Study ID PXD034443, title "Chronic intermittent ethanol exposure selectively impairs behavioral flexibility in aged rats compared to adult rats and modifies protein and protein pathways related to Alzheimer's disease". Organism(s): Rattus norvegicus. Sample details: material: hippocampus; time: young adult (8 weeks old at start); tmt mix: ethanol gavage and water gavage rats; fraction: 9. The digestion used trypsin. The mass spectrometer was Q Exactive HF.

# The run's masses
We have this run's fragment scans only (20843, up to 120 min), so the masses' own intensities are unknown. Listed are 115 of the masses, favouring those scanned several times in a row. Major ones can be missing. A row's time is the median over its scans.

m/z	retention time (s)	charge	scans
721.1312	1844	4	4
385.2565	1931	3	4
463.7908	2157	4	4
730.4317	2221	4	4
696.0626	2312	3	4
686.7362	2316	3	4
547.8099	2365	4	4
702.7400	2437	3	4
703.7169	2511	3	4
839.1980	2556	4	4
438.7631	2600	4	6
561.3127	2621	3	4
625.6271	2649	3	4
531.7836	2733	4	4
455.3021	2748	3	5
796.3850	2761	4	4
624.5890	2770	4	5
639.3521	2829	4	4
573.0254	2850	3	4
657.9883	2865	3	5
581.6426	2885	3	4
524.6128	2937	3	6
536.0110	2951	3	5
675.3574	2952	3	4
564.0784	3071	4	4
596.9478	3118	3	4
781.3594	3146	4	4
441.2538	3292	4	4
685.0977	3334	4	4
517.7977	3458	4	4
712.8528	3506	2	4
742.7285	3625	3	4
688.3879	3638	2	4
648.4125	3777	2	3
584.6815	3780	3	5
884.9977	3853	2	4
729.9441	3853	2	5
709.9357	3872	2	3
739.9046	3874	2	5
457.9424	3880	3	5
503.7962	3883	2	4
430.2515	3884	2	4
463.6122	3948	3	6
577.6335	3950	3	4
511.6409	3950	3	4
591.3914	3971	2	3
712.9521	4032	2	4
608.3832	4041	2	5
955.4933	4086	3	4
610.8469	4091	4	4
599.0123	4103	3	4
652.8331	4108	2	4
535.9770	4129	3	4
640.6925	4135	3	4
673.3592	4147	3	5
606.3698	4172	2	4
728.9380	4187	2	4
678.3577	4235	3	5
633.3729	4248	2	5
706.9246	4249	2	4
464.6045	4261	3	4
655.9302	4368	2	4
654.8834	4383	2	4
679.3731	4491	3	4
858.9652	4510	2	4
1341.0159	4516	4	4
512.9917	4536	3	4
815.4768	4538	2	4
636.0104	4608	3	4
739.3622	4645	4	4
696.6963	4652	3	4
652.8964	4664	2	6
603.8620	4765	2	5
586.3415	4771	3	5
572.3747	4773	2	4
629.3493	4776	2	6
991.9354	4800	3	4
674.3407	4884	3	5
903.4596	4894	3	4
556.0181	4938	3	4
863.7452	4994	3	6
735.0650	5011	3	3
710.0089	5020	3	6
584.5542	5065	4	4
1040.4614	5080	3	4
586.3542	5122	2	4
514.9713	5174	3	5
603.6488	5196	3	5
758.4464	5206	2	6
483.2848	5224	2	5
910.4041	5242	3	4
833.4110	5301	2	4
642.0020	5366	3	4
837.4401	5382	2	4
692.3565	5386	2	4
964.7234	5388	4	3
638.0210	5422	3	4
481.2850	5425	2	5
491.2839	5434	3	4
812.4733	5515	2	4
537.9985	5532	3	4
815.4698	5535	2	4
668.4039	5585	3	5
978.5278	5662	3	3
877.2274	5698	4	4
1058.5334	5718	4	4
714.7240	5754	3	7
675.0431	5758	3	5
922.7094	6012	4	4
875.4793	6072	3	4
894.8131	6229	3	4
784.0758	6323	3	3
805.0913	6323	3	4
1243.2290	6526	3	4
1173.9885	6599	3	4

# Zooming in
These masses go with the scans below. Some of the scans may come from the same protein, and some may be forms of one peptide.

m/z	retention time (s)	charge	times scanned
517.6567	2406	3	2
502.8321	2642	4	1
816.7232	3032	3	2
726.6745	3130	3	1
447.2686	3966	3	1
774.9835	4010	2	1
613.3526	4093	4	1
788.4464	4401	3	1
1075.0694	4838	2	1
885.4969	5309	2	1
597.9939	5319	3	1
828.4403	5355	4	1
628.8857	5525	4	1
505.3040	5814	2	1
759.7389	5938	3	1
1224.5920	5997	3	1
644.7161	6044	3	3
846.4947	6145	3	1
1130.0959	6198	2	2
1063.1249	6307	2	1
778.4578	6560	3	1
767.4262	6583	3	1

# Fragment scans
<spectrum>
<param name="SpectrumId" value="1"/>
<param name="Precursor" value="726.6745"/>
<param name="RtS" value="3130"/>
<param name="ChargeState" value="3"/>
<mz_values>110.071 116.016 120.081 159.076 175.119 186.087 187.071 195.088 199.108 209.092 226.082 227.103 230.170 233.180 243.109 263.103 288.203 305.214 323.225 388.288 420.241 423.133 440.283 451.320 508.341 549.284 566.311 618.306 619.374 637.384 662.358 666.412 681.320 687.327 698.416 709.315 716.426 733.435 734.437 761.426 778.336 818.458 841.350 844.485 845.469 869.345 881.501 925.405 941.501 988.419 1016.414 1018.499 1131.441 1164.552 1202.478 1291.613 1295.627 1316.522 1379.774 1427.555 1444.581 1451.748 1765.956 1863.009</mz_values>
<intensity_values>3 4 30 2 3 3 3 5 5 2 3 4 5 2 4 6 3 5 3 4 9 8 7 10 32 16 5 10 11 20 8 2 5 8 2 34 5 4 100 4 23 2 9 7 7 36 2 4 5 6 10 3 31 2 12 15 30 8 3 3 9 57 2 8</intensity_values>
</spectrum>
Putative peptide: (+304.21)-DEC(+57.02)C(+57.02)FDANQPEGK(+304.21)
Estimated probability: 99%
Close rivals: -
Protein: Disintegrin and metalloproteinase domain-containing protein 10 (Adam10, Q10743)
Peak labels: 120.081 is Imm-F, 159.076 is internal DA-CO, 186.087 is internal AN, 187.071 is internal DA, 199.108 is internal PE-CO, 209.092 is internal PE-H2O, 227.103 is internal PE, 243.109 is internal NQ, 263.103 is internal FD, 305.214 is intact tag, 420.241 is b1, 423.133 is internal C(+57.02)FD, 451.320 is y1, 508.341 is y2, 549.284 is b2, 619.374 is y3-H2O, 637.384 is y3, 681.320 is a3, 709.315 is b3, 716.426 is y4-H2O, 734.437 is y4, 841.350 is a4, 844.485 is y5-H2O, 845.469 is y5-NH3, 869.345 is b4, 988.419 is a5, 1016.414 is b5, 1131.441 is b6, 1202.478 is b7, 1316.522 is b8, 1427.555 is b9-NH3, 1444.581 is b9

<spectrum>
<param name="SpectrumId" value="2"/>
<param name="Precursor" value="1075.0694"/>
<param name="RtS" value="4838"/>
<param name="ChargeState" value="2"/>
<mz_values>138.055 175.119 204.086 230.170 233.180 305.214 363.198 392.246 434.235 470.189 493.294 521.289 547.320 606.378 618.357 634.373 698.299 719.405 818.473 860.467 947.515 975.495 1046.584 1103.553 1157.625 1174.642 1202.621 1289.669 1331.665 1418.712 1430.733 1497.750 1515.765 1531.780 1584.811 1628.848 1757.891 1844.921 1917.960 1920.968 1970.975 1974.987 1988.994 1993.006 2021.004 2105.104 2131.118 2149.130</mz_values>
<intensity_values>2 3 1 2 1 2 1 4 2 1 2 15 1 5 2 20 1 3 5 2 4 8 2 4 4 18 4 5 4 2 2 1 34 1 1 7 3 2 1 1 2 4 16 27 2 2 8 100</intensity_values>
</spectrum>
Putative peptide: (+304.21)-SELPEDQVEVTALASTR
Estimated probability: 99%
Close rivals: -
Protein: Diacylglycerol lipase-alpha (Dagla, Q5YLM1)
Peak labels: 175.119 is y1, 305.214 is intact tag, 363.198 is y3, 392.246 is b1, 434.235 is y4, 470.189 is internal PEDQ, 493.294 is a2, 521.289 is b2, 547.320 is y5, 606.378 is a3, 618.357 is y6, 634.373 is b3, 698.299 is internal PEDQVE, 719.405 is y7, 818.473 is y8, 860.467 is b5, 947.515 is y9, 975.495 is b6, 1046.584 is y10, 1103.553 is b7, 1157.625 is y11-NH3, 1174.642 is y11, 1202.621 is b8, 1289.669 is y12, 1331.665 is b9, 1418.712 is y13, 1430.733 is b10, 1497.750 is y14-H2O, 1515.765 is y14, 1531.780 is b11, 1584.811 is b12-H2O, 1628.848 is y15, 1757.891 is y16, 2149.130 is parent

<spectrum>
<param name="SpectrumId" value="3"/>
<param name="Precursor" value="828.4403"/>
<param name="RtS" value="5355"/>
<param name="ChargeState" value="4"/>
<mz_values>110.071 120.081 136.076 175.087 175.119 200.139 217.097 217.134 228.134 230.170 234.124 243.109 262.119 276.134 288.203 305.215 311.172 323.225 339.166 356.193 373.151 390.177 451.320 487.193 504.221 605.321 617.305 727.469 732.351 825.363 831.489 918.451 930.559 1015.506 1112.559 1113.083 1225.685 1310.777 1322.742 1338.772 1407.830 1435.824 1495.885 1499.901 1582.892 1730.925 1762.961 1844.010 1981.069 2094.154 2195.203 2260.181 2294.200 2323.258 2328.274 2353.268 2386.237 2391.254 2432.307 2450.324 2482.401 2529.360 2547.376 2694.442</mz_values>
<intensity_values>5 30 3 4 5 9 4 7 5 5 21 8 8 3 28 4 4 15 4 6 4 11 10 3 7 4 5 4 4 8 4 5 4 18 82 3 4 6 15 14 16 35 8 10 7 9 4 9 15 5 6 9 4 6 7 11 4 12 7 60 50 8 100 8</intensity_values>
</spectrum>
Putative peptide: (+304.21)-NFQNIFPPSATLHLSNIPPSVAEEDLR
Estimated probability: 60%
Close rivals: -
Protein: Polypyrimidine tract-binding protein 2 (Ptbp2, Q66H20), if the peptide is right
Peak labels: 110.071 is Imm-H, 120.081 is Imm-F, 175.119 is y1, 288.203 is y2, 305.215 is intact tag, 356.193 is internal QNI, 390.177 is internal FQN, 732.351 is y6, 918.451 is y8, 1015.506 is y9, 1112.559 is y10, 1113.083 is y21-H2O++

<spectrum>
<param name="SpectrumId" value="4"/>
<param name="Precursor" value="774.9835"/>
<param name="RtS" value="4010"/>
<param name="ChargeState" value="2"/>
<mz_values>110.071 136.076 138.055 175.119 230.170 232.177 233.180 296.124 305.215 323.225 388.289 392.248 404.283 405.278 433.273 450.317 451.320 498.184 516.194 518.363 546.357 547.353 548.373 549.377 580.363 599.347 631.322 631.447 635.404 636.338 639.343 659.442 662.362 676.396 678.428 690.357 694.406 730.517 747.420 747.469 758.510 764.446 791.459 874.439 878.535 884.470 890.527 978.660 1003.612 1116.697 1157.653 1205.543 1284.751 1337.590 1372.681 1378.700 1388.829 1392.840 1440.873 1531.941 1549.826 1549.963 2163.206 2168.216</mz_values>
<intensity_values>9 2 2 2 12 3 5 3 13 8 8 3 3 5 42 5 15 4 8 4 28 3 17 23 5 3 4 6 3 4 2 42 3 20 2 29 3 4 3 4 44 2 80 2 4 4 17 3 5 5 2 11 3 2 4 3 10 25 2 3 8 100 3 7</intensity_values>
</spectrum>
Putative peptide: (+304.21)-QLIVPNEK(+304.21)
Estimated probability: 99%
Close rivals: -
Protein: AP-3 complex subunit beta (Ap3b1, A0ABK0LIE5)
Peak labels: 305.215 is intact tag, 405.278 is a1, 433.273 is b1, 451.320 is y1, 518.363 is a2, 546.357 is b2, 580.363 is y2, 631.447 is a3, 659.442 is b3, 676.396 is y3-H2O, 694.406 is y3, 730.517 is a4, 758.510 is b4, 791.459 is y4, 890.527 is y5, 1003.612 is y6, 1116.697 is y7
Likely co-fragmented peptide: (+304.21)-SLYSEPFK(+304.21)ESPK(+304.21) (3+, m/z 775.45): 548.373 is y2, 635.404 is y3, 764.446 is y4, 884.470 is b5, 1440.873 is y7

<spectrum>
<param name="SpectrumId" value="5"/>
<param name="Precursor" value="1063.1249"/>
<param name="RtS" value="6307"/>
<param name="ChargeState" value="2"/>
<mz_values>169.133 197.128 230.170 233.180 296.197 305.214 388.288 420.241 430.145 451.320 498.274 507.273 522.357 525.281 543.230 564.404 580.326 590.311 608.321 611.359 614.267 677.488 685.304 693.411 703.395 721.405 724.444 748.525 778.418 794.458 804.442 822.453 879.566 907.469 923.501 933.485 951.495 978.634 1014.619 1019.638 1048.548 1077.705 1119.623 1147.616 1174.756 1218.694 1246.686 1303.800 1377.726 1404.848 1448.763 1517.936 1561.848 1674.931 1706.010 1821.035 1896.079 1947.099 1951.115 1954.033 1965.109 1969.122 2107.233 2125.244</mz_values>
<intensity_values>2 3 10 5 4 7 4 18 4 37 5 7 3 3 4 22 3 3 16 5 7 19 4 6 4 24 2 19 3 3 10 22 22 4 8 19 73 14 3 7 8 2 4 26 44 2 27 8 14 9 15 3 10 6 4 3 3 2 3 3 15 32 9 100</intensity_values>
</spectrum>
Putative peptide: (+304.21)-DSTLTEPVVMALLK(+304.21)
Estimated probability: 99%
Close rivals: -
Protein: Serine/threonine-protein phosphatase 2A 56 kDa regulatory subunit (Ppp2r5c, A0A8I6A0C3)
Peak labels: 169.133 is internal PV-CO, 197.128 is internal PV, 296.197 is internal PVV, 305.214 is intact tag, 420.241 is b1, 451.320 is y1, 498.274 is internal PVVMA, 507.273 is b2, 564.404 is y2, 580.326 is a3, 590.311 is b3-H2O, 608.321 is b3, 611.359 is internal PVVMAL, 677.488 is y3, 693.411 is a4, 703.395 is b4-H2O, 721.405 is b4, 748.525 is y4, 794.458 is a5, 804.442 is b5-H2O, 822.453 is b5, 879.566 is y5, 923.501 is a6, 933.485 is b6-H2O, 951.495 is b6, 978.634 is y6, 1048.548 is b7, 1077.705 is y7, 1119.623 is a8, 1147.616 is b8, 1174.756 is y8, 1218.694 is a9, 1246.686 is b9, 1303.800 is y9, 1377.726 is b10, 1404.848 is y10, 1448.763 is b11, 1517.936 is y11, 1561.848 is b12, 1674.931 is b13, 1706.010 is y13, 2125.244 is parent

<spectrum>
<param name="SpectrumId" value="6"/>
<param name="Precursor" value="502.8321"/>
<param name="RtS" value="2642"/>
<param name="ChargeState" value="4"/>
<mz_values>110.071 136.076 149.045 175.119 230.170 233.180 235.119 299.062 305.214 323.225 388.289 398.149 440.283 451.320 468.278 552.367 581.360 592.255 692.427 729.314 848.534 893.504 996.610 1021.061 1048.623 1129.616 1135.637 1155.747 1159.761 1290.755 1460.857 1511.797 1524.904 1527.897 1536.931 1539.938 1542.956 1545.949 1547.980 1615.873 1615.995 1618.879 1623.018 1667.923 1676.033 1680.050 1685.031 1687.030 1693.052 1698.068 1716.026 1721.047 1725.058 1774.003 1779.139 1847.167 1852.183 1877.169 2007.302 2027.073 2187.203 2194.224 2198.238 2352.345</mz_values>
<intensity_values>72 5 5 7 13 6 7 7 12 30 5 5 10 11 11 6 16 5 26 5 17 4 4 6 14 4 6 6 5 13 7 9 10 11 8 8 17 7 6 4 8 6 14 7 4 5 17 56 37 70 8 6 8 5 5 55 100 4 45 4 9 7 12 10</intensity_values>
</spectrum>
Putative peptide: (+304.21)-FK(+304.21)K(+304.21)PGSK(+304.21)
Estimated probability: 90%
Close rivals: -
Protein: Polypyrimidine tract-binding protein 2 (Ptbp2, Q66H20) (or a close relative)
Peak labels: 305.214 is intact tag, 451.320 is y1, 692.427 is y4

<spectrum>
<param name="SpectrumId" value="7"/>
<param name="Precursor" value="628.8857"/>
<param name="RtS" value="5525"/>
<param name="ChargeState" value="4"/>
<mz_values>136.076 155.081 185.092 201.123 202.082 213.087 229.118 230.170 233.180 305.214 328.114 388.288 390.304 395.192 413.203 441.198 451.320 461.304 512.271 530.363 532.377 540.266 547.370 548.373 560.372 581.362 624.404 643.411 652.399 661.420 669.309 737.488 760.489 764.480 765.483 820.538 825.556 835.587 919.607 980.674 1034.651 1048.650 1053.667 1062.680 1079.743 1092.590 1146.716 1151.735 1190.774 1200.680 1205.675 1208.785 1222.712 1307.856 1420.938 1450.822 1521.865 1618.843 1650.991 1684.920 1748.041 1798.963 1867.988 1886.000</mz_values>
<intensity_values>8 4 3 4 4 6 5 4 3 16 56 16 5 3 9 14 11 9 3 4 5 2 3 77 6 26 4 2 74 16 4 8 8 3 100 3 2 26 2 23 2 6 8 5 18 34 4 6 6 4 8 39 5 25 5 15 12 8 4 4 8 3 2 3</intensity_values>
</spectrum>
Putative peptide: (+304.21)-IYALPDDLVEVK(+304.21)PK(+304.21)
Estimated probability: 99%
Close rivals: -
Protein: a variant or close relative of Plastin-3 (Pls3, Q63598)
Peak labels: 136.076 is Imm-Y, 185.092 is internal PD-CO, 201.123 is internal DL-CO, 213.087 is internal PD, 229.118 is internal DL, 305.214 is intact tag, 328.114 is internal PDD, 390.304 is a1, 441.198 is internal LPDD, 451.320 is y1, 530.363 is y2-H2O, 532.377 is internal VK(+304.21), 540.266 is internal PDDLV, 548.373 is y2, 581.362 is b2, 624.404 is a3, 643.411 is internal EVK(+304.21)-H2O, 652.399 is b3, 661.420 is internal EVK(+304.21), 669.309 is internal PDDLVE, 737.488 is a4, 760.489 is internal VEVK(+304.21), 765.483 is b4, 980.674 is y3, 1079.743 is y4, 1092.590 is b7, 1190.774 is y5-H2O, 1205.675 is b8, 1208.785 is y5, 1307.856 is y6, 1420.938 is y7, 1650.991 is y9, 1748.041 is y10

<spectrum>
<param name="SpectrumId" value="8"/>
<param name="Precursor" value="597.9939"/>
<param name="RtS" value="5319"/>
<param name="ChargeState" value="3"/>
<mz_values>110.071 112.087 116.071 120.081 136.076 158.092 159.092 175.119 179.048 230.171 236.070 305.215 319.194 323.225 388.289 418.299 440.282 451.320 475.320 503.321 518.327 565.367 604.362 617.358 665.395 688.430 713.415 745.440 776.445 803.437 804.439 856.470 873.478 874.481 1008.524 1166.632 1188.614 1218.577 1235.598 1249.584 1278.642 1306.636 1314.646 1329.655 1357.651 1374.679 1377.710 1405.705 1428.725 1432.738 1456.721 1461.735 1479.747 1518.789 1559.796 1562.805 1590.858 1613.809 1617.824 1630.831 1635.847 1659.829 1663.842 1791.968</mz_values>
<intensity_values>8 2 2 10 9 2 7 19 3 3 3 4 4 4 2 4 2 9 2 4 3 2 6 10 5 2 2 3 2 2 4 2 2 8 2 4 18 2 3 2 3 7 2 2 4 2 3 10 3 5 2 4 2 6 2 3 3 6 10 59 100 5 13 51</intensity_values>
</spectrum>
Putative peptide: (+304.21)-LGEYGFQNAVLVR and a sodium ion in place of a proton (+21.982 Da), position not fixed by the fragments
Estimated probability: 90%
Close rivals: -
Protein: Albumin (Alb, P02770)
Peak labels: 112.087 is Imm-R-NH3, 120.081 is Imm-F, 136.076 is Imm-Y, 158.092 is y1-NH3, 175.119 is y1, 305.215 is intact tag, 418.299 is b1, 475.320 is b2, 1166.632 is y10, 1218.577 is b8-NH3, 1235.598 is b8, 1278.642 is a9, 1306.636 is b9, 1357.651 is y12-NH3, 1374.679 is y12, 1377.710 is a10, 1405.705 is b10, 1518.789 is b11, 1791.968 is parent

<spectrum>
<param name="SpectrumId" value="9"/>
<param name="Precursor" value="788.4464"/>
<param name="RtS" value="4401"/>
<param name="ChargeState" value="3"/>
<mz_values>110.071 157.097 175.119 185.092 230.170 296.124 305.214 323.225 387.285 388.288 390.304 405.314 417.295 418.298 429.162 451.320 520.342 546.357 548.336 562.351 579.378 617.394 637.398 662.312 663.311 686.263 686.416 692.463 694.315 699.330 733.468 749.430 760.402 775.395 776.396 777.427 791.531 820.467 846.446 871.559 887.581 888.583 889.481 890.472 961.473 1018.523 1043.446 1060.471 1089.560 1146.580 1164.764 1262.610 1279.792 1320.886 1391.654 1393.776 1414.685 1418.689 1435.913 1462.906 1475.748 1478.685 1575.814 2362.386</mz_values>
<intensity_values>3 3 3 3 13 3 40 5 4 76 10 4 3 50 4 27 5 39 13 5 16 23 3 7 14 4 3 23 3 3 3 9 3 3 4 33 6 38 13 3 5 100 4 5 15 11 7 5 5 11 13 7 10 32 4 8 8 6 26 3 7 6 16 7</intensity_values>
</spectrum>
Putative peptide: (+304.21)-LQAC(+57.02)C(+47.98)DK(+304.21)PVLQK(+304.21)
Estimated probability: 90%
Close rivals: -
Protein: Albumin (Alb, P02770)
Peak labels: 305.214 is intact tag, 390.304 is a1, 418.298 is b1, 451.320 is y1, 520.342 is internal DK(+304.21)-CO, 546.357 is b2, 548.336 is internal DK(+304.21), 562.351 is y2-NH3, 579.378 is y2, 617.394 is b3, 692.463 is y3, 699.330 is internal C(+47.98)DK(+304.21), 749.430 is a4, 760.402 is b4-NH3, 777.427 is b4, 791.531 is y4, 871.559 is y5-NH3, 888.583 is y5, 1043.446 is b6, 1320.886 is y6, 1435.913 is y7, 1475.748 is b7

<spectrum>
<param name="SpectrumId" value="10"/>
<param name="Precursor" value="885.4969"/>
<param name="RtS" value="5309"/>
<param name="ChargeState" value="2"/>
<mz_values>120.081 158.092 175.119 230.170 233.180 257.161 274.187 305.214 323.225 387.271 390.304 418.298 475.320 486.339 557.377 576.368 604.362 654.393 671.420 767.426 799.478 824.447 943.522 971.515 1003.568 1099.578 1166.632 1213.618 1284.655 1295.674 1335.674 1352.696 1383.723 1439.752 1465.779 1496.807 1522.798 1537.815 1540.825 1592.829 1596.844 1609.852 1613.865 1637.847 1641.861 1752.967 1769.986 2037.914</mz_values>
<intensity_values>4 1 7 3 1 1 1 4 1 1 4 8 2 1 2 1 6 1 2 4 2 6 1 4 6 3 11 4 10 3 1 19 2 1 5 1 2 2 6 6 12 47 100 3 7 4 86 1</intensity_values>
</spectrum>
Compared with scan 8, this peptide measures about 21.98 Da lighter. Recurring here: scan 8's b1, b2, y1 and y10. Moved by the same mass: that scan's b8 to 1213.618, b9 to 1284.655, b10 to 1383.723, b11 to 1496.807, y12 to 1352.696.
Putative peptide: (+304.21)-LGEYGFQNAVLVR
Estimated probability: 99%
Close rivals: -
Protein: Albumin (Alb, P02770)
Peak labels: 120.081 is Imm-F, 158.092 is y1-NH3, 175.119 is y1, 257.161 is y2-NH3, 274.187 is y2, 305.214 is intact tag, 387.271 is y3, 390.304 is a1, 418.298 is b1, 475.320 is b2, 486.339 is y4, 557.377 is y5, 576.368 is a3, 604.362 is b3, 654.393 is y6-NH3, 671.420 is y6, 767.426 is b4, 799.478 is y7, 824.447 is b5, 943.522 is a6, 971.515 is b6, 1003.568 is y9, 1099.578 is b7, 1166.632 is y10, 1213.618 is b8, 1284.655 is b9, 1295.674 is y11, 1335.674 is y12-NH3, 1352.696 is y12, 1383.723 is b10, 1496.807 is b11, 1769.986 is parent

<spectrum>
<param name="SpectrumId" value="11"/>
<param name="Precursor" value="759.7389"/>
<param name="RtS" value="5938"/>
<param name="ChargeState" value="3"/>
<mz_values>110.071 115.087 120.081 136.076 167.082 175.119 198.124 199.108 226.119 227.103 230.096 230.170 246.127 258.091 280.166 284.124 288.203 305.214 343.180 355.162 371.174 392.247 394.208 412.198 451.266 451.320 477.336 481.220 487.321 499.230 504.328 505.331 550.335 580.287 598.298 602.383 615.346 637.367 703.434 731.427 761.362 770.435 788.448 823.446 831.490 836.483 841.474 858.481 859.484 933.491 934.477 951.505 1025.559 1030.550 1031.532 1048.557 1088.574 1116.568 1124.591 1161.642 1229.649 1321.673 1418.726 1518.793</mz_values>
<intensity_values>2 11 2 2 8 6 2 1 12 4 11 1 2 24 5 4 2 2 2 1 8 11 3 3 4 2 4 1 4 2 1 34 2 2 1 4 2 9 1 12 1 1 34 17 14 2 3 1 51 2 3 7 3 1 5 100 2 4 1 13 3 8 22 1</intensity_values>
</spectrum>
Putative peptide: (+304.21)-SLPEGAPC(+57.02)LPQWSVYIR
Estimated probability: 99%
Close rivals: -
Protein: RCG53354 (rCG_53354, A6JMY4)
Peak labels: 136.076 is Imm-Y, 175.119 is y1, 198.124 is internal PQ-CO, 199.108 is internal PE-CO, 226.119 is internal PQ, 227.103 is internal PE, 230.096 is internal PC(+57.02)-CO, 258.091 is internal PC(+57.02), 284.124 is internal PEG, 288.203 is y2, 305.214 is intact tag, 355.162 is internal PEGA, 371.174 is internal PC(+57.02)L, 392.247 is b1, 412.198 is internal PQW, 451.266 is y3, 477.336 is a2, 487.321 is b2-H2O, 499.230 is internal C(+57.02)LPQ, 505.331 is b2, 550.335 is y4, 598.298 is internal PQWSV, 602.383 is b3, 637.367 is y5, 703.434 is a4, 731.427 is b4, 761.362 is internal PQWSVY, 770.435 is b5-H2O, 788.448 is b5, 823.446 is y6, 831.490 is a6, 841.474 is b6-H2O, 859.484 is b6, 933.491 is y7-H2O, 934.477 is y7-NH3, 951.505 is y7, 1030.550 is y8-H2O, 1031.532 is y8-NH3, 1048.557 is y8, 1088.574 is a8, 1116.568 is b8, 1161.642 is y9, 1229.649 is b9, 1321.673 is y10, 1418.726 is y11

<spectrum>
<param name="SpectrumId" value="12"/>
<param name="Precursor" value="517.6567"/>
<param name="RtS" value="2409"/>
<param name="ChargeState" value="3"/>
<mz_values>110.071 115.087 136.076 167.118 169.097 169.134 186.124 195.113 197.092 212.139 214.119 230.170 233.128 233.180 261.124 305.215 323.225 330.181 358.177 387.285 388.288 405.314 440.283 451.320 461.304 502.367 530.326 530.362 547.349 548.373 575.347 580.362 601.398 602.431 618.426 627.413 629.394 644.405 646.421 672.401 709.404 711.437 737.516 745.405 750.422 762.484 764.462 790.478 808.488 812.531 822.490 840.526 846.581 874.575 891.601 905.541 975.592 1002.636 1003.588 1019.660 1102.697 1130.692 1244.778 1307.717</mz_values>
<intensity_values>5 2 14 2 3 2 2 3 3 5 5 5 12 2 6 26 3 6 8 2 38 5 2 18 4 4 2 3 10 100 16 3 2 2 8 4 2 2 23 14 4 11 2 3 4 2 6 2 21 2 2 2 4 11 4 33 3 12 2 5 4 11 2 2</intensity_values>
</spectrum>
Putative peptide: VNK(+304.21)PPYPK(+304.21)
Estimated probability: 99%
Close rivals: -
Protein: Plastin-3 (Pls3, Q63598)
Peak labels: 136.076 is Imm-Y, 167.118 is internal PP-CO, 186.124 is a2, 195.113 is internal PP, 197.092 is b2-NH3, 214.119 is b2, 233.128 is internal PY-CO, 261.124 is internal PY, 305.215 is intact tag, 358.177 is internal PPY, 451.320 is y1, 530.362 is y2-H2O, 547.349 is internal NK(+304.21), 548.373 is y2, 618.426 is a3, 627.413 is internal K(+304.21)PP, 629.394 is b3-NH3, 644.405 is internal NK(+304.21)P, 646.421 is b3, 711.437 is y3, 790.478 is y4-H2O, 808.488 is y4, 812.531 is a5, 840.526 is b5, 905.541 is y5, 975.592 is a6, 1003.588 is b6

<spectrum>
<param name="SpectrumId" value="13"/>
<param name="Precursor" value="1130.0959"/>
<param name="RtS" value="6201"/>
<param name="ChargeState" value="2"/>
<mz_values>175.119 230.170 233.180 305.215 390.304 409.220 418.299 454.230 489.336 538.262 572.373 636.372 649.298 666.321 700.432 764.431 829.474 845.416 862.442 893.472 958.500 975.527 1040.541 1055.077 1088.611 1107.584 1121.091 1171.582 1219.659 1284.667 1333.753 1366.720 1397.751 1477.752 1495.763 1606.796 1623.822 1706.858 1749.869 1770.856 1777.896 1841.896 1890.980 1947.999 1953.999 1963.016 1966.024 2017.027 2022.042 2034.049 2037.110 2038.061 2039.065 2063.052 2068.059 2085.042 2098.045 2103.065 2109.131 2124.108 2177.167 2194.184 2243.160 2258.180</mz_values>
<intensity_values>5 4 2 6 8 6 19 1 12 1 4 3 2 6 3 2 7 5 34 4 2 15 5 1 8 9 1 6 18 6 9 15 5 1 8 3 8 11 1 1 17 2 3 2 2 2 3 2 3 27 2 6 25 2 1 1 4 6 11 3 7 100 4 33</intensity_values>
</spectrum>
Putative peptide: (+304.21)-LAM(+15.99)QEFMILPVGAESFR
Estimated probability: 99%
Close rivals: -
Protein: Gamma-enolase (Eno2, P07323)
Peak labels: 175.119 is y1, 305.215 is intact tag, 390.304 is a1, 409.220 is y3, 418.299 is b1, 454.230 is internal PVGAE, 489.336 is b2, 538.262 is y4, 572.373 is b3-CH4SO, 636.372 is b3, 649.298 is y6-NH3, 666.321 is y6, 700.432 is b4-CH4SO, 764.431 is b4, 829.474 is b5-CH4SO, 845.416 is y8-NH3, 862.442 is y8, 893.472 is b5, 958.500 is y9-NH3, 975.527 is y9, 1040.541 is b6, 1088.611 is y10, 1107.584 is b7-CH4SO, 1121.091 is parent-H2O++, 1171.582 is b7, 1219.659 is y11, 1284.667 is b8, 1333.753 is b9-CH4SO, 1366.720 is y12, 1397.751 is b9, 1495.763 is y13, 1606.796 is y14-NH3, 1623.822 is y14, 1706.858 is y15-CH4SO, 1770.856 is y15, 1777.896 is y16-CH4SO, 1841.896 is y16, 2068.059 is b16-NH3

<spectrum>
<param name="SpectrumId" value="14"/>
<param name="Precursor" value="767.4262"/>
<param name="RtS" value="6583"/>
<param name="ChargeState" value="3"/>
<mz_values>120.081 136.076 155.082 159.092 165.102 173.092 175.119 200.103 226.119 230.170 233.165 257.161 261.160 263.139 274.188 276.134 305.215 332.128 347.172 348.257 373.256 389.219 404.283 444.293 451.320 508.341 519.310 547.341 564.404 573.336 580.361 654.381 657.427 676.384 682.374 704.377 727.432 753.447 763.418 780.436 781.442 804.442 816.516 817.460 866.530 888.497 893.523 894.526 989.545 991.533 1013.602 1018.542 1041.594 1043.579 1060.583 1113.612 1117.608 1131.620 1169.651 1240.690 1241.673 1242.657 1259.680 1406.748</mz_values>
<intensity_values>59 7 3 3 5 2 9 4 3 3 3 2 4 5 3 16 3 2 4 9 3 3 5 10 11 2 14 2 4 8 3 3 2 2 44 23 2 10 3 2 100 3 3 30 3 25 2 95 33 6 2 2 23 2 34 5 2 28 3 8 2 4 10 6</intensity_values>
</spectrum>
Putative peptide: (+304.21)-VDYVLFQAATAIMEAVVR
Estimated probability: 99%
Close rivals: -
Protein: Exportin-4 (Xpo4, A0ABK0LER7)
Peak labels: 120.081 is Imm-F, 136.076 is Imm-Y, 155.082 is internal AT-H2O, 173.092 is internal AT, 175.119 is y1, 200.103 is internal QA, 233.165 is internal LF-CO, 257.161 is y2-NH3, 261.160 is internal LF, 263.139 is internal YV, 274.188 is y2, 276.134 is internal FQ, 305.215 is intact tag, 332.128 is internal MEA, 347.172 is internal FQA, 373.256 is y3, 389.219 is internal LFQ, 404.283 is b1, 444.293 is y4, 519.310 is b2, 573.336 is y5, 654.381 is a3, 682.374 is b3, 704.377 is y6, 753.447 is a4, 781.442 is b4, 817.460 is y7, 866.530 is a5, 888.497 is y8, 894.526 is b5, 989.545 is y9, 1013.602 is a6, 1041.594 is b6, 1060.583 is y10, 1113.612 is y11-H2O, 1131.620 is y11, 1169.651 is b7, 1240.690 is b8, 1241.673 is y12-H2O, 1242.657 is y12-NH3, 1259.680 is y12, 1406.748 is y13

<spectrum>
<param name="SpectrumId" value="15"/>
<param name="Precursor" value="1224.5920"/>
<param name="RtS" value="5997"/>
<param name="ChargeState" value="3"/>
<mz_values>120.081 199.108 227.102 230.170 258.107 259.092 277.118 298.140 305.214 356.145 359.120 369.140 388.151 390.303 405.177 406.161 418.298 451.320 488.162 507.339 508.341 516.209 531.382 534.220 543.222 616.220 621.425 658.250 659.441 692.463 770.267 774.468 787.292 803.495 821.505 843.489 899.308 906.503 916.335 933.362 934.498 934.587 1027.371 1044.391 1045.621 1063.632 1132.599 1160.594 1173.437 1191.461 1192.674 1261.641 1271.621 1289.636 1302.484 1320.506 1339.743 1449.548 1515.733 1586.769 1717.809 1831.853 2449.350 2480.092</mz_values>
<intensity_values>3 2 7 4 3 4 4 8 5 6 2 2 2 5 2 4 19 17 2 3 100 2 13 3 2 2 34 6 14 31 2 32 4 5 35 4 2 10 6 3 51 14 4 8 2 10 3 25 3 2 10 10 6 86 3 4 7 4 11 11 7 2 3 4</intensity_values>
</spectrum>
Putative peptide: (+304.21)-ILQDC(+57.02)PEEPEAMNDEEQFEEIEAIGK(+304.21)
Estimated probability: 99%
Close rivals: -
Protein: SEC14 domain and spectrin repeat-containing protein 1 (Sestd1, B5DFL9)
Peak labels: 120.081 is Imm-F, 199.108 is internal PE-CO, 227.102 is internal PE, 258.107 is internal EQ, 259.092 is internal EE, 277.118 is internal FE, 298.140 is internal PEA, 305.214 is intact tag, 356.145 is internal PEE, 359.120 is internal NDE, 388.151 is internal FEE-H2O, 390.303 is a1, 405.177 is internal EQF, 406.161 is internal FEE, 418.298 is b1, 451.320 is y1, 488.162 is internal NDEE, 508.341 is y2, 531.382 is b2, 534.220 is internal EEQF, 543.222 is internal PEAMN, 621.425 is y3, 658.250 is internal PEAMND, 659.441 is b3, 692.463 is y4, 774.468 is b4, 803.495 is y5-H2O, 821.505 is y5, 906.503 is a5, 934.498 is b5, 934.587 is y6, 1045.621 is y7-H2O, 1063.632 is y7, 1132.599 is a7, 1160.594 is b7, 1192.674 is y8, 1261.641 is a8, 1271.621 is b8-H2O, 1289.636 is b8, 1339.743 is y9, 1515.733 is b10, 1586.769 is b11, 1717.809 is b12, 1831.853 is b13, 2480.092 is b18

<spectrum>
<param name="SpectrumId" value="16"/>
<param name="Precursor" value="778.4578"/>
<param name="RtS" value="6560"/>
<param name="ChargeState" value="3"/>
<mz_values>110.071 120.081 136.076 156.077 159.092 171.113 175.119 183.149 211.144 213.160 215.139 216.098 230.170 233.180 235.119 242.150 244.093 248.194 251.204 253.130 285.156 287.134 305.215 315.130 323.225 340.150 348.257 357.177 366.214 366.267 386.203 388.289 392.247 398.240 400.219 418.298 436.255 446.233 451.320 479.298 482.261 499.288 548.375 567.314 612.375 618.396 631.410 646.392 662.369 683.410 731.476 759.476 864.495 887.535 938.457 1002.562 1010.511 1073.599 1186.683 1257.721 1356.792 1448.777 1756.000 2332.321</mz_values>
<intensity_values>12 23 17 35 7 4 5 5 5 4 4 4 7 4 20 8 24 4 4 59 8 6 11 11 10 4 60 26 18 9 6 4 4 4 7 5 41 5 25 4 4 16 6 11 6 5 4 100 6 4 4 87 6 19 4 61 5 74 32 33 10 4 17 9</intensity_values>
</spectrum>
Putative peptide: (+304.21)-MPIIQDALAVLTNAVIIPH
Estimated probability: 99%
Close rivals: -
Protein: RCG53354 (rCG_53354, A6JMY4)
Peak labels: 110.071 is Imm-H, 156.077 is y1, 171.113 is internal AV, 183.149 is internal PI-CO, 211.144 is internal PI, 213.160 is internal VL, 215.139 is internal LT, 216.098 is internal TN, 235.119 is y2-H2O, 242.150 is internal IQ, 244.093 is internal QD, 253.130 is y2, 285.156 is internal NAV, 287.134 is internal TNA, 305.215 is intact tag, 315.130 is internal QDA, 357.177 is internal IQD, 366.214 is y3, 386.203 is internal TNAV, 398.240 is internal NAVI, 400.219 is internal LTNA, 436.255 is b1, 479.298 is y4, 567.314 is internal PIIQD, 618.396 is a3, 646.392 is b3, 731.476 is a4, 759.476 is b4, 864.495 is y8, 887.535 is b5, 1002.562 is b6, 1073.599 is b7, 1186.683 is b8, 1257.721 is b9, 1356.792 is b10, 1756.000 is b14

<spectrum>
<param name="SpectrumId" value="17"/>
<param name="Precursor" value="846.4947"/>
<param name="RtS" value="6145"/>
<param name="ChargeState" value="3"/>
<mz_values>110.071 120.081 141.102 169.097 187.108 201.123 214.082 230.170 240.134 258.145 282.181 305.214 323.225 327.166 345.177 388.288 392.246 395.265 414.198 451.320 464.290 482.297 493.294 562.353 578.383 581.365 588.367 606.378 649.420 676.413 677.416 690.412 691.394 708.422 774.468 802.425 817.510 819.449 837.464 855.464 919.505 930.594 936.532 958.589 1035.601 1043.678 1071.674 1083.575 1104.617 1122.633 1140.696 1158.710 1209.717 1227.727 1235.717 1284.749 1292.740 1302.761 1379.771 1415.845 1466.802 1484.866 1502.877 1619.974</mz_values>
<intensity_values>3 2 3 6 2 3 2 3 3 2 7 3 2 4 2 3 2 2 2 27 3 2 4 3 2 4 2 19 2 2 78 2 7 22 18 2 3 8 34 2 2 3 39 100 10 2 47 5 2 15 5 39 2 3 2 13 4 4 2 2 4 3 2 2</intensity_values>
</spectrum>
Putative peptide: (+304.21)-STIAPALISSGLSVVEQEK(+304.21)
Estimated probability: 99%
Close rivals: -
Protein: Gamma-enolase (Eno2, P07323)
Peak labels: 141.102 is internal AP-CO, 169.097 is internal AP, 187.108 is internal SV, 201.123 is internal IS, 240.134 is internal APA, 258.145 is internal SGL, 282.181 is internal IAP, 305.214 is intact tag, 345.177 is internal ISSG, 392.246 is b1, 395.265 is internal PALI, 451.320 is y1, 482.297 is internal PALIS, 493.294 is b2, 562.353 is y2-H2O, 578.383 is a3, 588.367 is b3-H2O, 606.378 is b3, 649.420 is a4, 677.416 is b4, 690.412 is y3-H2O, 691.394 is y3-NH3, 708.422 is y3, 774.468 is b5, 819.449 is y4-H2O, 837.464 is y4, 919.505 is y5-NH3, 930.594 is a7, 936.532 is y5, 958.589 is b7, 1035.601 is y6, 1043.678 is a8, 1071.674 is b8, 1104.617 is y7-H2O, 1122.633 is y7, 1140.696 is b9-H2O, 1158.710 is b9, 1227.727 is b10-H2O, 1235.717 is y8, 1284.749 is b11-H2O, 1292.740 is y9, 1302.761 is b11, 1379.771 is y10, 1415.845 is b12, 1466.802 is y11, 1484.866 is b13-H2O, 1502.877 is b13

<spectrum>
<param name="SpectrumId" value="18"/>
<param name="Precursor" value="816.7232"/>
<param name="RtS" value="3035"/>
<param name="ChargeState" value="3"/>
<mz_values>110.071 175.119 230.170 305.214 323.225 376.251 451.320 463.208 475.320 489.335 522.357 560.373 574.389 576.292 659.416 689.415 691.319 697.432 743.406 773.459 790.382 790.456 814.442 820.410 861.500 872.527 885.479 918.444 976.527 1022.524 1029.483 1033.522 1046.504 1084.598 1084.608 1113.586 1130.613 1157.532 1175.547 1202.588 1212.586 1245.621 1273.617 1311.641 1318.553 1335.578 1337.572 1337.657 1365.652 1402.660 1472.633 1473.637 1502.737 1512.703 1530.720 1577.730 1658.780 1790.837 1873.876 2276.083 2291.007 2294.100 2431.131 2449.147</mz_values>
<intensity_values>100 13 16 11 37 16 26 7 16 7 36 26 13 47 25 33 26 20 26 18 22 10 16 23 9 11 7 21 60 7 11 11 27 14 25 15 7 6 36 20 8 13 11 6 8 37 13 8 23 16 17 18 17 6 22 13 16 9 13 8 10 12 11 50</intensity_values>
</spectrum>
Putative peptide: (+304.21)-AVVDTADHC(+57.02)EQQVDLQC(+57.02)R
Estimated probability: 99%
Close rivals: -
Protein: Contactin associated protein family member 3 (Cntnap3, D4AA49)
Peak labels: 110.071 is Imm-H, 175.119 is y1, 305.214 is intact tag, 376.251 is b1, 463.208 is y3, 475.320 is b2, 574.389 is b3, 576.292 is y4, 689.415 is b4, 691.319 is y5, 790.382 is y6, 790.456 is b5, 861.500 is b6, 918.444 is y7, 976.527 is b7, 1029.483 is y8-NH3, 1046.504 is y8, 1113.586 is b8, 1157.532 is y9-H2O, 1175.547 is y9, 1245.621 is a9, 1273.617 is b9, 1318.553 is y10-NH3, 1335.578 is y10, 1402.660 is b10, 1472.633 is y11, 1473.637 is y11 isotope, 1512.703 is b11-H2O, 1530.720 is b11, 1658.780 is b12

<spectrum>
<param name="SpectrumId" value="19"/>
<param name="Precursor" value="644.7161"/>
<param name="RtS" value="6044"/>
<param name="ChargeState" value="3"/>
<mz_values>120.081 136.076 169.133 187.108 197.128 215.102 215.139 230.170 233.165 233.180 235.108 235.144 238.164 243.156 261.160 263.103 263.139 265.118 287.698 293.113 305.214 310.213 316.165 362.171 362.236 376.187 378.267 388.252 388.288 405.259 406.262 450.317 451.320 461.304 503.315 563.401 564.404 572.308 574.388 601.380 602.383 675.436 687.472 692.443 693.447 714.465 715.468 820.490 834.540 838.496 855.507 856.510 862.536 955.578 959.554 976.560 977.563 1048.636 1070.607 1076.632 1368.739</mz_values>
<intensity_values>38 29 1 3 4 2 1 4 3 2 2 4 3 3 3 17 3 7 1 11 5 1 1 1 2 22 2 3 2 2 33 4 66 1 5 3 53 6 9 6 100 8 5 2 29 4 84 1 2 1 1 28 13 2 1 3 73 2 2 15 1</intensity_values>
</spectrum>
Putative peptide: (+304.21)-TPVLFDVYEIK(+304.21)
Estimated probability: 99%
Close rivals: -
Protein: Annexin (Anxa11, F7FLB7)
Peak labels: 120.081 is Imm-F, 136.076 is Imm-Y, 169.133 is internal PV-CO, 187.108 is internal DV-CO, 197.128 is internal PV, 215.102 is internal DV, 233.165 is internal LF-CO, 235.108 is internal FD-CO, 235.144 is internal VY-CO, 261.160 is internal LF, 263.103 is internal FD, 263.139 is internal VY, 265.118 is internal YE-CO, 293.113 is internal YE, 305.214 is intact tag, 310.213 is internal PVL, 362.171 is internal FDV, 376.187 is internal LFD, 378.267 is a1, 406.262 is b1, 451.320 is y1, 503.315 is b2, 564.404 is y2, 572.308 is internal PVLFD, 574.388 is a3, 602.383 is b3, 675.436 is y3-H2O, 687.472 is a4, 693.447 is y3, 715.468 is b4, 834.540 is a5, 838.496 is y4-H2O, 856.510 is y4, 862.536 is b5, 955.578 is y5, 959.554 is b6-H2O, 977.563 is b6, 1048.636 is a7, 1070.607 is y6, 1076.632 is b7, 1368.739 is b9

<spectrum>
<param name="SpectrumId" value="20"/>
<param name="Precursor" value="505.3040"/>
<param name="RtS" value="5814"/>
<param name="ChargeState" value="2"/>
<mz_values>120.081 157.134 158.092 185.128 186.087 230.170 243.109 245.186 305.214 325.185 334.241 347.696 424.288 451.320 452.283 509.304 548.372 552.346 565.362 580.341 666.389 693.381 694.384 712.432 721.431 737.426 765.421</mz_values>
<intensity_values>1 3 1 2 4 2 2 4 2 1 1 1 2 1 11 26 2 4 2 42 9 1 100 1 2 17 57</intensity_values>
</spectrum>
Putative peptide: (+304.21)-FGANAIL
Estimated probability: 95%
Close rivals: -
Protein: Gamma-enolase (Eno2, P07323) (or a close relative)
Peak labels: 120.081 is Imm-F, 157.134 is internal AI-CO, 158.092 is internal AN-CO, 185.128 is internal AI, 186.087 is internal AN, 243.109 is internal GAN, 245.186 is y2, 305.214 is intact tag, 424.288 is a1, 452.283 is b1, 509.304 is b2, 552.346 is a3, 580.341 is b3, 666.389 is a4, 694.384 is b4, 737.426 is a5, 765.421 is b5

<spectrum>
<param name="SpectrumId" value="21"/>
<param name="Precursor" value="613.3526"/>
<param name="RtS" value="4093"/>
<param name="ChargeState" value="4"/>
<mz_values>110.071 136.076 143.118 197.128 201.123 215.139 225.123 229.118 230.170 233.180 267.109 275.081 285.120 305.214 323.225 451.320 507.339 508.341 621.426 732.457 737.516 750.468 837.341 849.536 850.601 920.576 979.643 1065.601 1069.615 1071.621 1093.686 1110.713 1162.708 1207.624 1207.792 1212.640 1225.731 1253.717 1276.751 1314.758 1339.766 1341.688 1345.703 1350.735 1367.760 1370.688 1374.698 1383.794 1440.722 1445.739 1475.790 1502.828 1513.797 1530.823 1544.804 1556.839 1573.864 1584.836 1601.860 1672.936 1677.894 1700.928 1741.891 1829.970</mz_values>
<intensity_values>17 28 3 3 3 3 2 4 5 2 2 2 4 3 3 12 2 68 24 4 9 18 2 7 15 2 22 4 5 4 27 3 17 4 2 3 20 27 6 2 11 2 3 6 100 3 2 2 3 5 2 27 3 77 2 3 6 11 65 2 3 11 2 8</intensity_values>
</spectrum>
Putative peptide: (+304.21)-K(+304.21)LENC(+57.02)NYAVELGK(+304.21)
Estimated probability: 60%
Close rivals: (+304.21)-K(+304.21)IENC(+57.02)NYAVELGK(+304.21), 35%
Leucine and isoleucine cannot be told apart here.
Protein: Plastin-3 (Pls3, Q63598)
Peak labels, taking the likeliest candidate: 136.076 is Imm-Y, 201.123 is internal VE-CO, 229.118 is internal VE, 275.081 is internal NC(+57.02), 305.214 is intact tag, 451.320 is y1, 508.341 is y2, 621.426 is y3, 732.457 is y4-H2O, 737.516 is b1, 750.468 is y4, 849.536 is y5, 850.601 is b2, 920.576 is y6, 979.643 is b3, 1093.686 is b4, 1253.717 is b5, 1339.766 is a6, 1350.735 is b6-NH3, 1367.760 is b6, 1502.828 is a7, 1513.797 is b7-NH3, 1530.823 is b7, 1573.864 is a8, 1584.836 is b8-NH3, 1601.860 is b8, 1672.936 is a9, 1700.928 is b9, 1829.970 is b10

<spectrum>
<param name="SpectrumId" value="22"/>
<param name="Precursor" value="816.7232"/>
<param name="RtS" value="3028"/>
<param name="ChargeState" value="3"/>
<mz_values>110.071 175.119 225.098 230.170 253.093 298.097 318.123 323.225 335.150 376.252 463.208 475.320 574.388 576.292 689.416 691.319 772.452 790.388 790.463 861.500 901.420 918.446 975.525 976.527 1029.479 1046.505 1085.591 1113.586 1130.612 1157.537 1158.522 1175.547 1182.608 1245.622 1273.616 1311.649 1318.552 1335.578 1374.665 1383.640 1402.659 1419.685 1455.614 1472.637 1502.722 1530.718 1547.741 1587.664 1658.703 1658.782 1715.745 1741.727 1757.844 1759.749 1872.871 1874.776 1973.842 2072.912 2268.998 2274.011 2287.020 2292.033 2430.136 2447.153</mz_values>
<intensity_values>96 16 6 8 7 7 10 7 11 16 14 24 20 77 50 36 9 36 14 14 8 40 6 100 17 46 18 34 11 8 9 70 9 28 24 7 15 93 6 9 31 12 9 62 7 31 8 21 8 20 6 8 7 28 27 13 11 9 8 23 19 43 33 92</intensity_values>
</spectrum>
The same precursor as scan 18 and at about the same time. Recurring here: scan 18's y4, y5, y6, y7, y8, y9, y10 and y11.
Putative peptide: (+304.21)-AVVDTADHC(+57.02)EQQVDLQC(+57.02)R
Estimated probability: 99%
Close rivals: -
Protein: Contactin associated protein family member 3 (Cntnap3, D4AA49)
Peak labels: 110.071 is Imm-H, 175.119 is y1, 225.098 is internal DH-CO, 253.093 is internal DH, 298.097 is internal HC(+57.02), 318.123 is y2-NH3, 335.150 is y2, 376.252 is b1, 463.208 is y3, 475.320 is b2, 574.388 is b3, 576.292 is y4, 689.416 is b4, 691.319 is y5, 772.452 is b5-H2O, 790.388 is y6, 790.463 is b5, 861.500 is b6, 901.420 is y7-NH3, 918.446 is y7, 976.527 is b7, 1029.479 is y8-NH3, 1046.505 is y8, 1085.591 is a8, 1113.586 is b8, 1157.537 is y9-H2O, 1158.522 is y9-NH3, 1175.547 is y9, 1245.622 is a9, 1273.616 is b9, 1318.552 is y10-NH3, 1335.578 is y10, 1374.665 is a10, 1402.659 is b10, 1455.614 is y11-NH3, 1472.637 is y11, 1502.722 is a11, 1530.718 is b11, 1587.664 is y12, 1658.703 is y13, 1658.782 is b12, 1741.727 is y14-H2O, 1757.844 is b13, 1759.749 is y14, 1872.871 is b14, 1874.776 is y15, 1973.842 is y16, 2072.912 is y17

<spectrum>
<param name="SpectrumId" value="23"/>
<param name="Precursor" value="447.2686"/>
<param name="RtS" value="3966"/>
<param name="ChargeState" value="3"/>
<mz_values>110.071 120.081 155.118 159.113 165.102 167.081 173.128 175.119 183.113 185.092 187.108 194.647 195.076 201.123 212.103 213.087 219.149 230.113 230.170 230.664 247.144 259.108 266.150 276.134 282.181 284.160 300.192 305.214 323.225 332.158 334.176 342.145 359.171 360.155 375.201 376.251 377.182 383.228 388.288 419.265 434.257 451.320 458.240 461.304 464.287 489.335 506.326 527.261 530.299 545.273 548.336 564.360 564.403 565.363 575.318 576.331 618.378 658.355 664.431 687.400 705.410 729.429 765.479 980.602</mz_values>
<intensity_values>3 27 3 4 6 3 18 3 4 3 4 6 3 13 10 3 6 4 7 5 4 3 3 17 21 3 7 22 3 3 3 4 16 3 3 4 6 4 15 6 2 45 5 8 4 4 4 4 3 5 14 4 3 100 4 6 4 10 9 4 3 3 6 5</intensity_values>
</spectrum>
Putative peptide: LSVFQTVNK(+304.21)
Estimated probability: 99%
Close rivals: -
Protein: Monocarboxylate transporter 1 (Slc16a1, P53987)
Peak labels: 120.081 is Imm-F, 159.113 is internal SV-CO, 173.128 is a2, 183.113 is b2-H2O, 187.108 is internal SV, 201.123 is b2, 212.103 is internal QT-H2O, 219.149 is internal VF-CO, 230.113 is internal QT, 247.144 is internal VF, 276.134 is internal FQ, 282.181 is b3-H2O, 300.192 is b3, 305.214 is intact tag, 334.176 is internal SVF, 359.171 is internal FQT-H2O, 375.201 is internal VFQ, 377.182 is internal FQT, 451.320 is y1, 548.336 is y2-NH3, 565.363 is y2, 575.318 is b5, 658.355 is b6-H2O, 664.431 is y3, 765.479 is y4

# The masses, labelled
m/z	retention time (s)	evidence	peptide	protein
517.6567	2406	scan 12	VNK(+304.21)PPYPK(+304.21)	Pls3
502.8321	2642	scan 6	(+304.21)-FK(+304.21)K(+304.21)PGSK(+304.21)	Ptbp2 (or a close relative)
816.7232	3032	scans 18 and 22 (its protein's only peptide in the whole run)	(+304.21)-AVVDTADHC(+57.02)EQQVDLQC(+57.02)R	Cntnap3 (rests on one peptide)
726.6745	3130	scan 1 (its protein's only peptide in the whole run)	(+304.21)-DEC(+57.02)C(+57.02)FDANQPEGK(+304.21)	Adam10 (rests on one peptide)
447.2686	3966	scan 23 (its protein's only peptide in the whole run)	LSVFQTVNK(+304.21)	Slc16a1 (rests on one peptide)
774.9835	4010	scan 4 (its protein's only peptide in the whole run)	(+304.21)-QLIVPNEK(+304.21)	Ap3b1 (rests on one peptide)
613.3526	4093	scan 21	(+304.21)-K(+304.21)LENC(+57.02)NYAVELGK(+304.21) (I or L uncertain)	Pls3
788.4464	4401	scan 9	(+304.21)-LQAC(+57.02)C(+47.98)DK(+304.21)PVLQK(+304.21)	Alb
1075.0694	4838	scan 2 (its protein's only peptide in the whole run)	(+304.21)-SELPEDQVEVTALASTR	Dagla (rests on one peptide)
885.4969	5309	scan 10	(+304.21)-LGEYGFQNAVLVR	Alb
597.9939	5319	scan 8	(+304.21)-LGEYGFQNAVLVR, carrying a sodium ion in place of a proton (+21.982 Da) at an undetermined site	Alb
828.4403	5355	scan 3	(+304.21)-NFQNIFPPSATLHLSNIPPSVAEEDLR (uncertain)	Ptbp2, if the peptide is right
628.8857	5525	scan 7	(+304.21)-IYALPDDLVEVK(+304.21)PK(+304.21)	a variant or close relative of Pls3
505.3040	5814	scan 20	(+304.21)-FGANAIL	Eno2 (or a close relative)
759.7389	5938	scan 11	(+304.21)-SLPEGAPC(+57.02)LPQWSVYIR	RCG53354 (A6JMY4)
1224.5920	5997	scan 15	(+304.21)-ILQDC(+57.02)PEEPEAMNDEEQFEEIEAIGK(+304.21)	Sestd1
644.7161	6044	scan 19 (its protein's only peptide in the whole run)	(+304.21)-TPVLFDVYEIK(+304.21)	Anxa11 (rests on one peptide)
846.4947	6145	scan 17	(+304.21)-STIAPALISSGLSVVEQEK(+304.21)	Eno2
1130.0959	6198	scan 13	(+304.21)-LAM(+15.99)QEFMILPVGAESFR	Eno2
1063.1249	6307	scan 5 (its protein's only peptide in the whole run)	(+304.21)-DSTLTEPVVMALLK(+304.21)	Ppp2r5c (rests on one peptide)
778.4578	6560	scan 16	(+304.21)-MPIIQDALAVLTNAVIIPH	RCG53354 (A6JMY4)
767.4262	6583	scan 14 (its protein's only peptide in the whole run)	(+304.21)-VDYVLFQAATAIMEAVVR	Xpo4 (rests on one peptide)

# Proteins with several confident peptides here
- Scans 7, 12 and 21: 3 peptides of Plastin-3 (Pls3, Q63598) or of its close relatives.
- Scans 8, 9 and 10: 2 peptides of Albumin (Alb, P02770). These scans cover residues 299-310 and 422-434 of its 608 residues.
- Scans 11 and 16: 2 peptides of RCG53354 (rCG_53354, A6JMY4). These scans cover residues 115-133 and 337-353 of its 693 residues.
- Scans 13, 17 and 20: 3 peptides of Gamma-enolase (Eno2, P07323). These scans cover residues 71-89, 106-112 and 163-179 of its 434 residues. 1 of the peptides could also come from a close relative.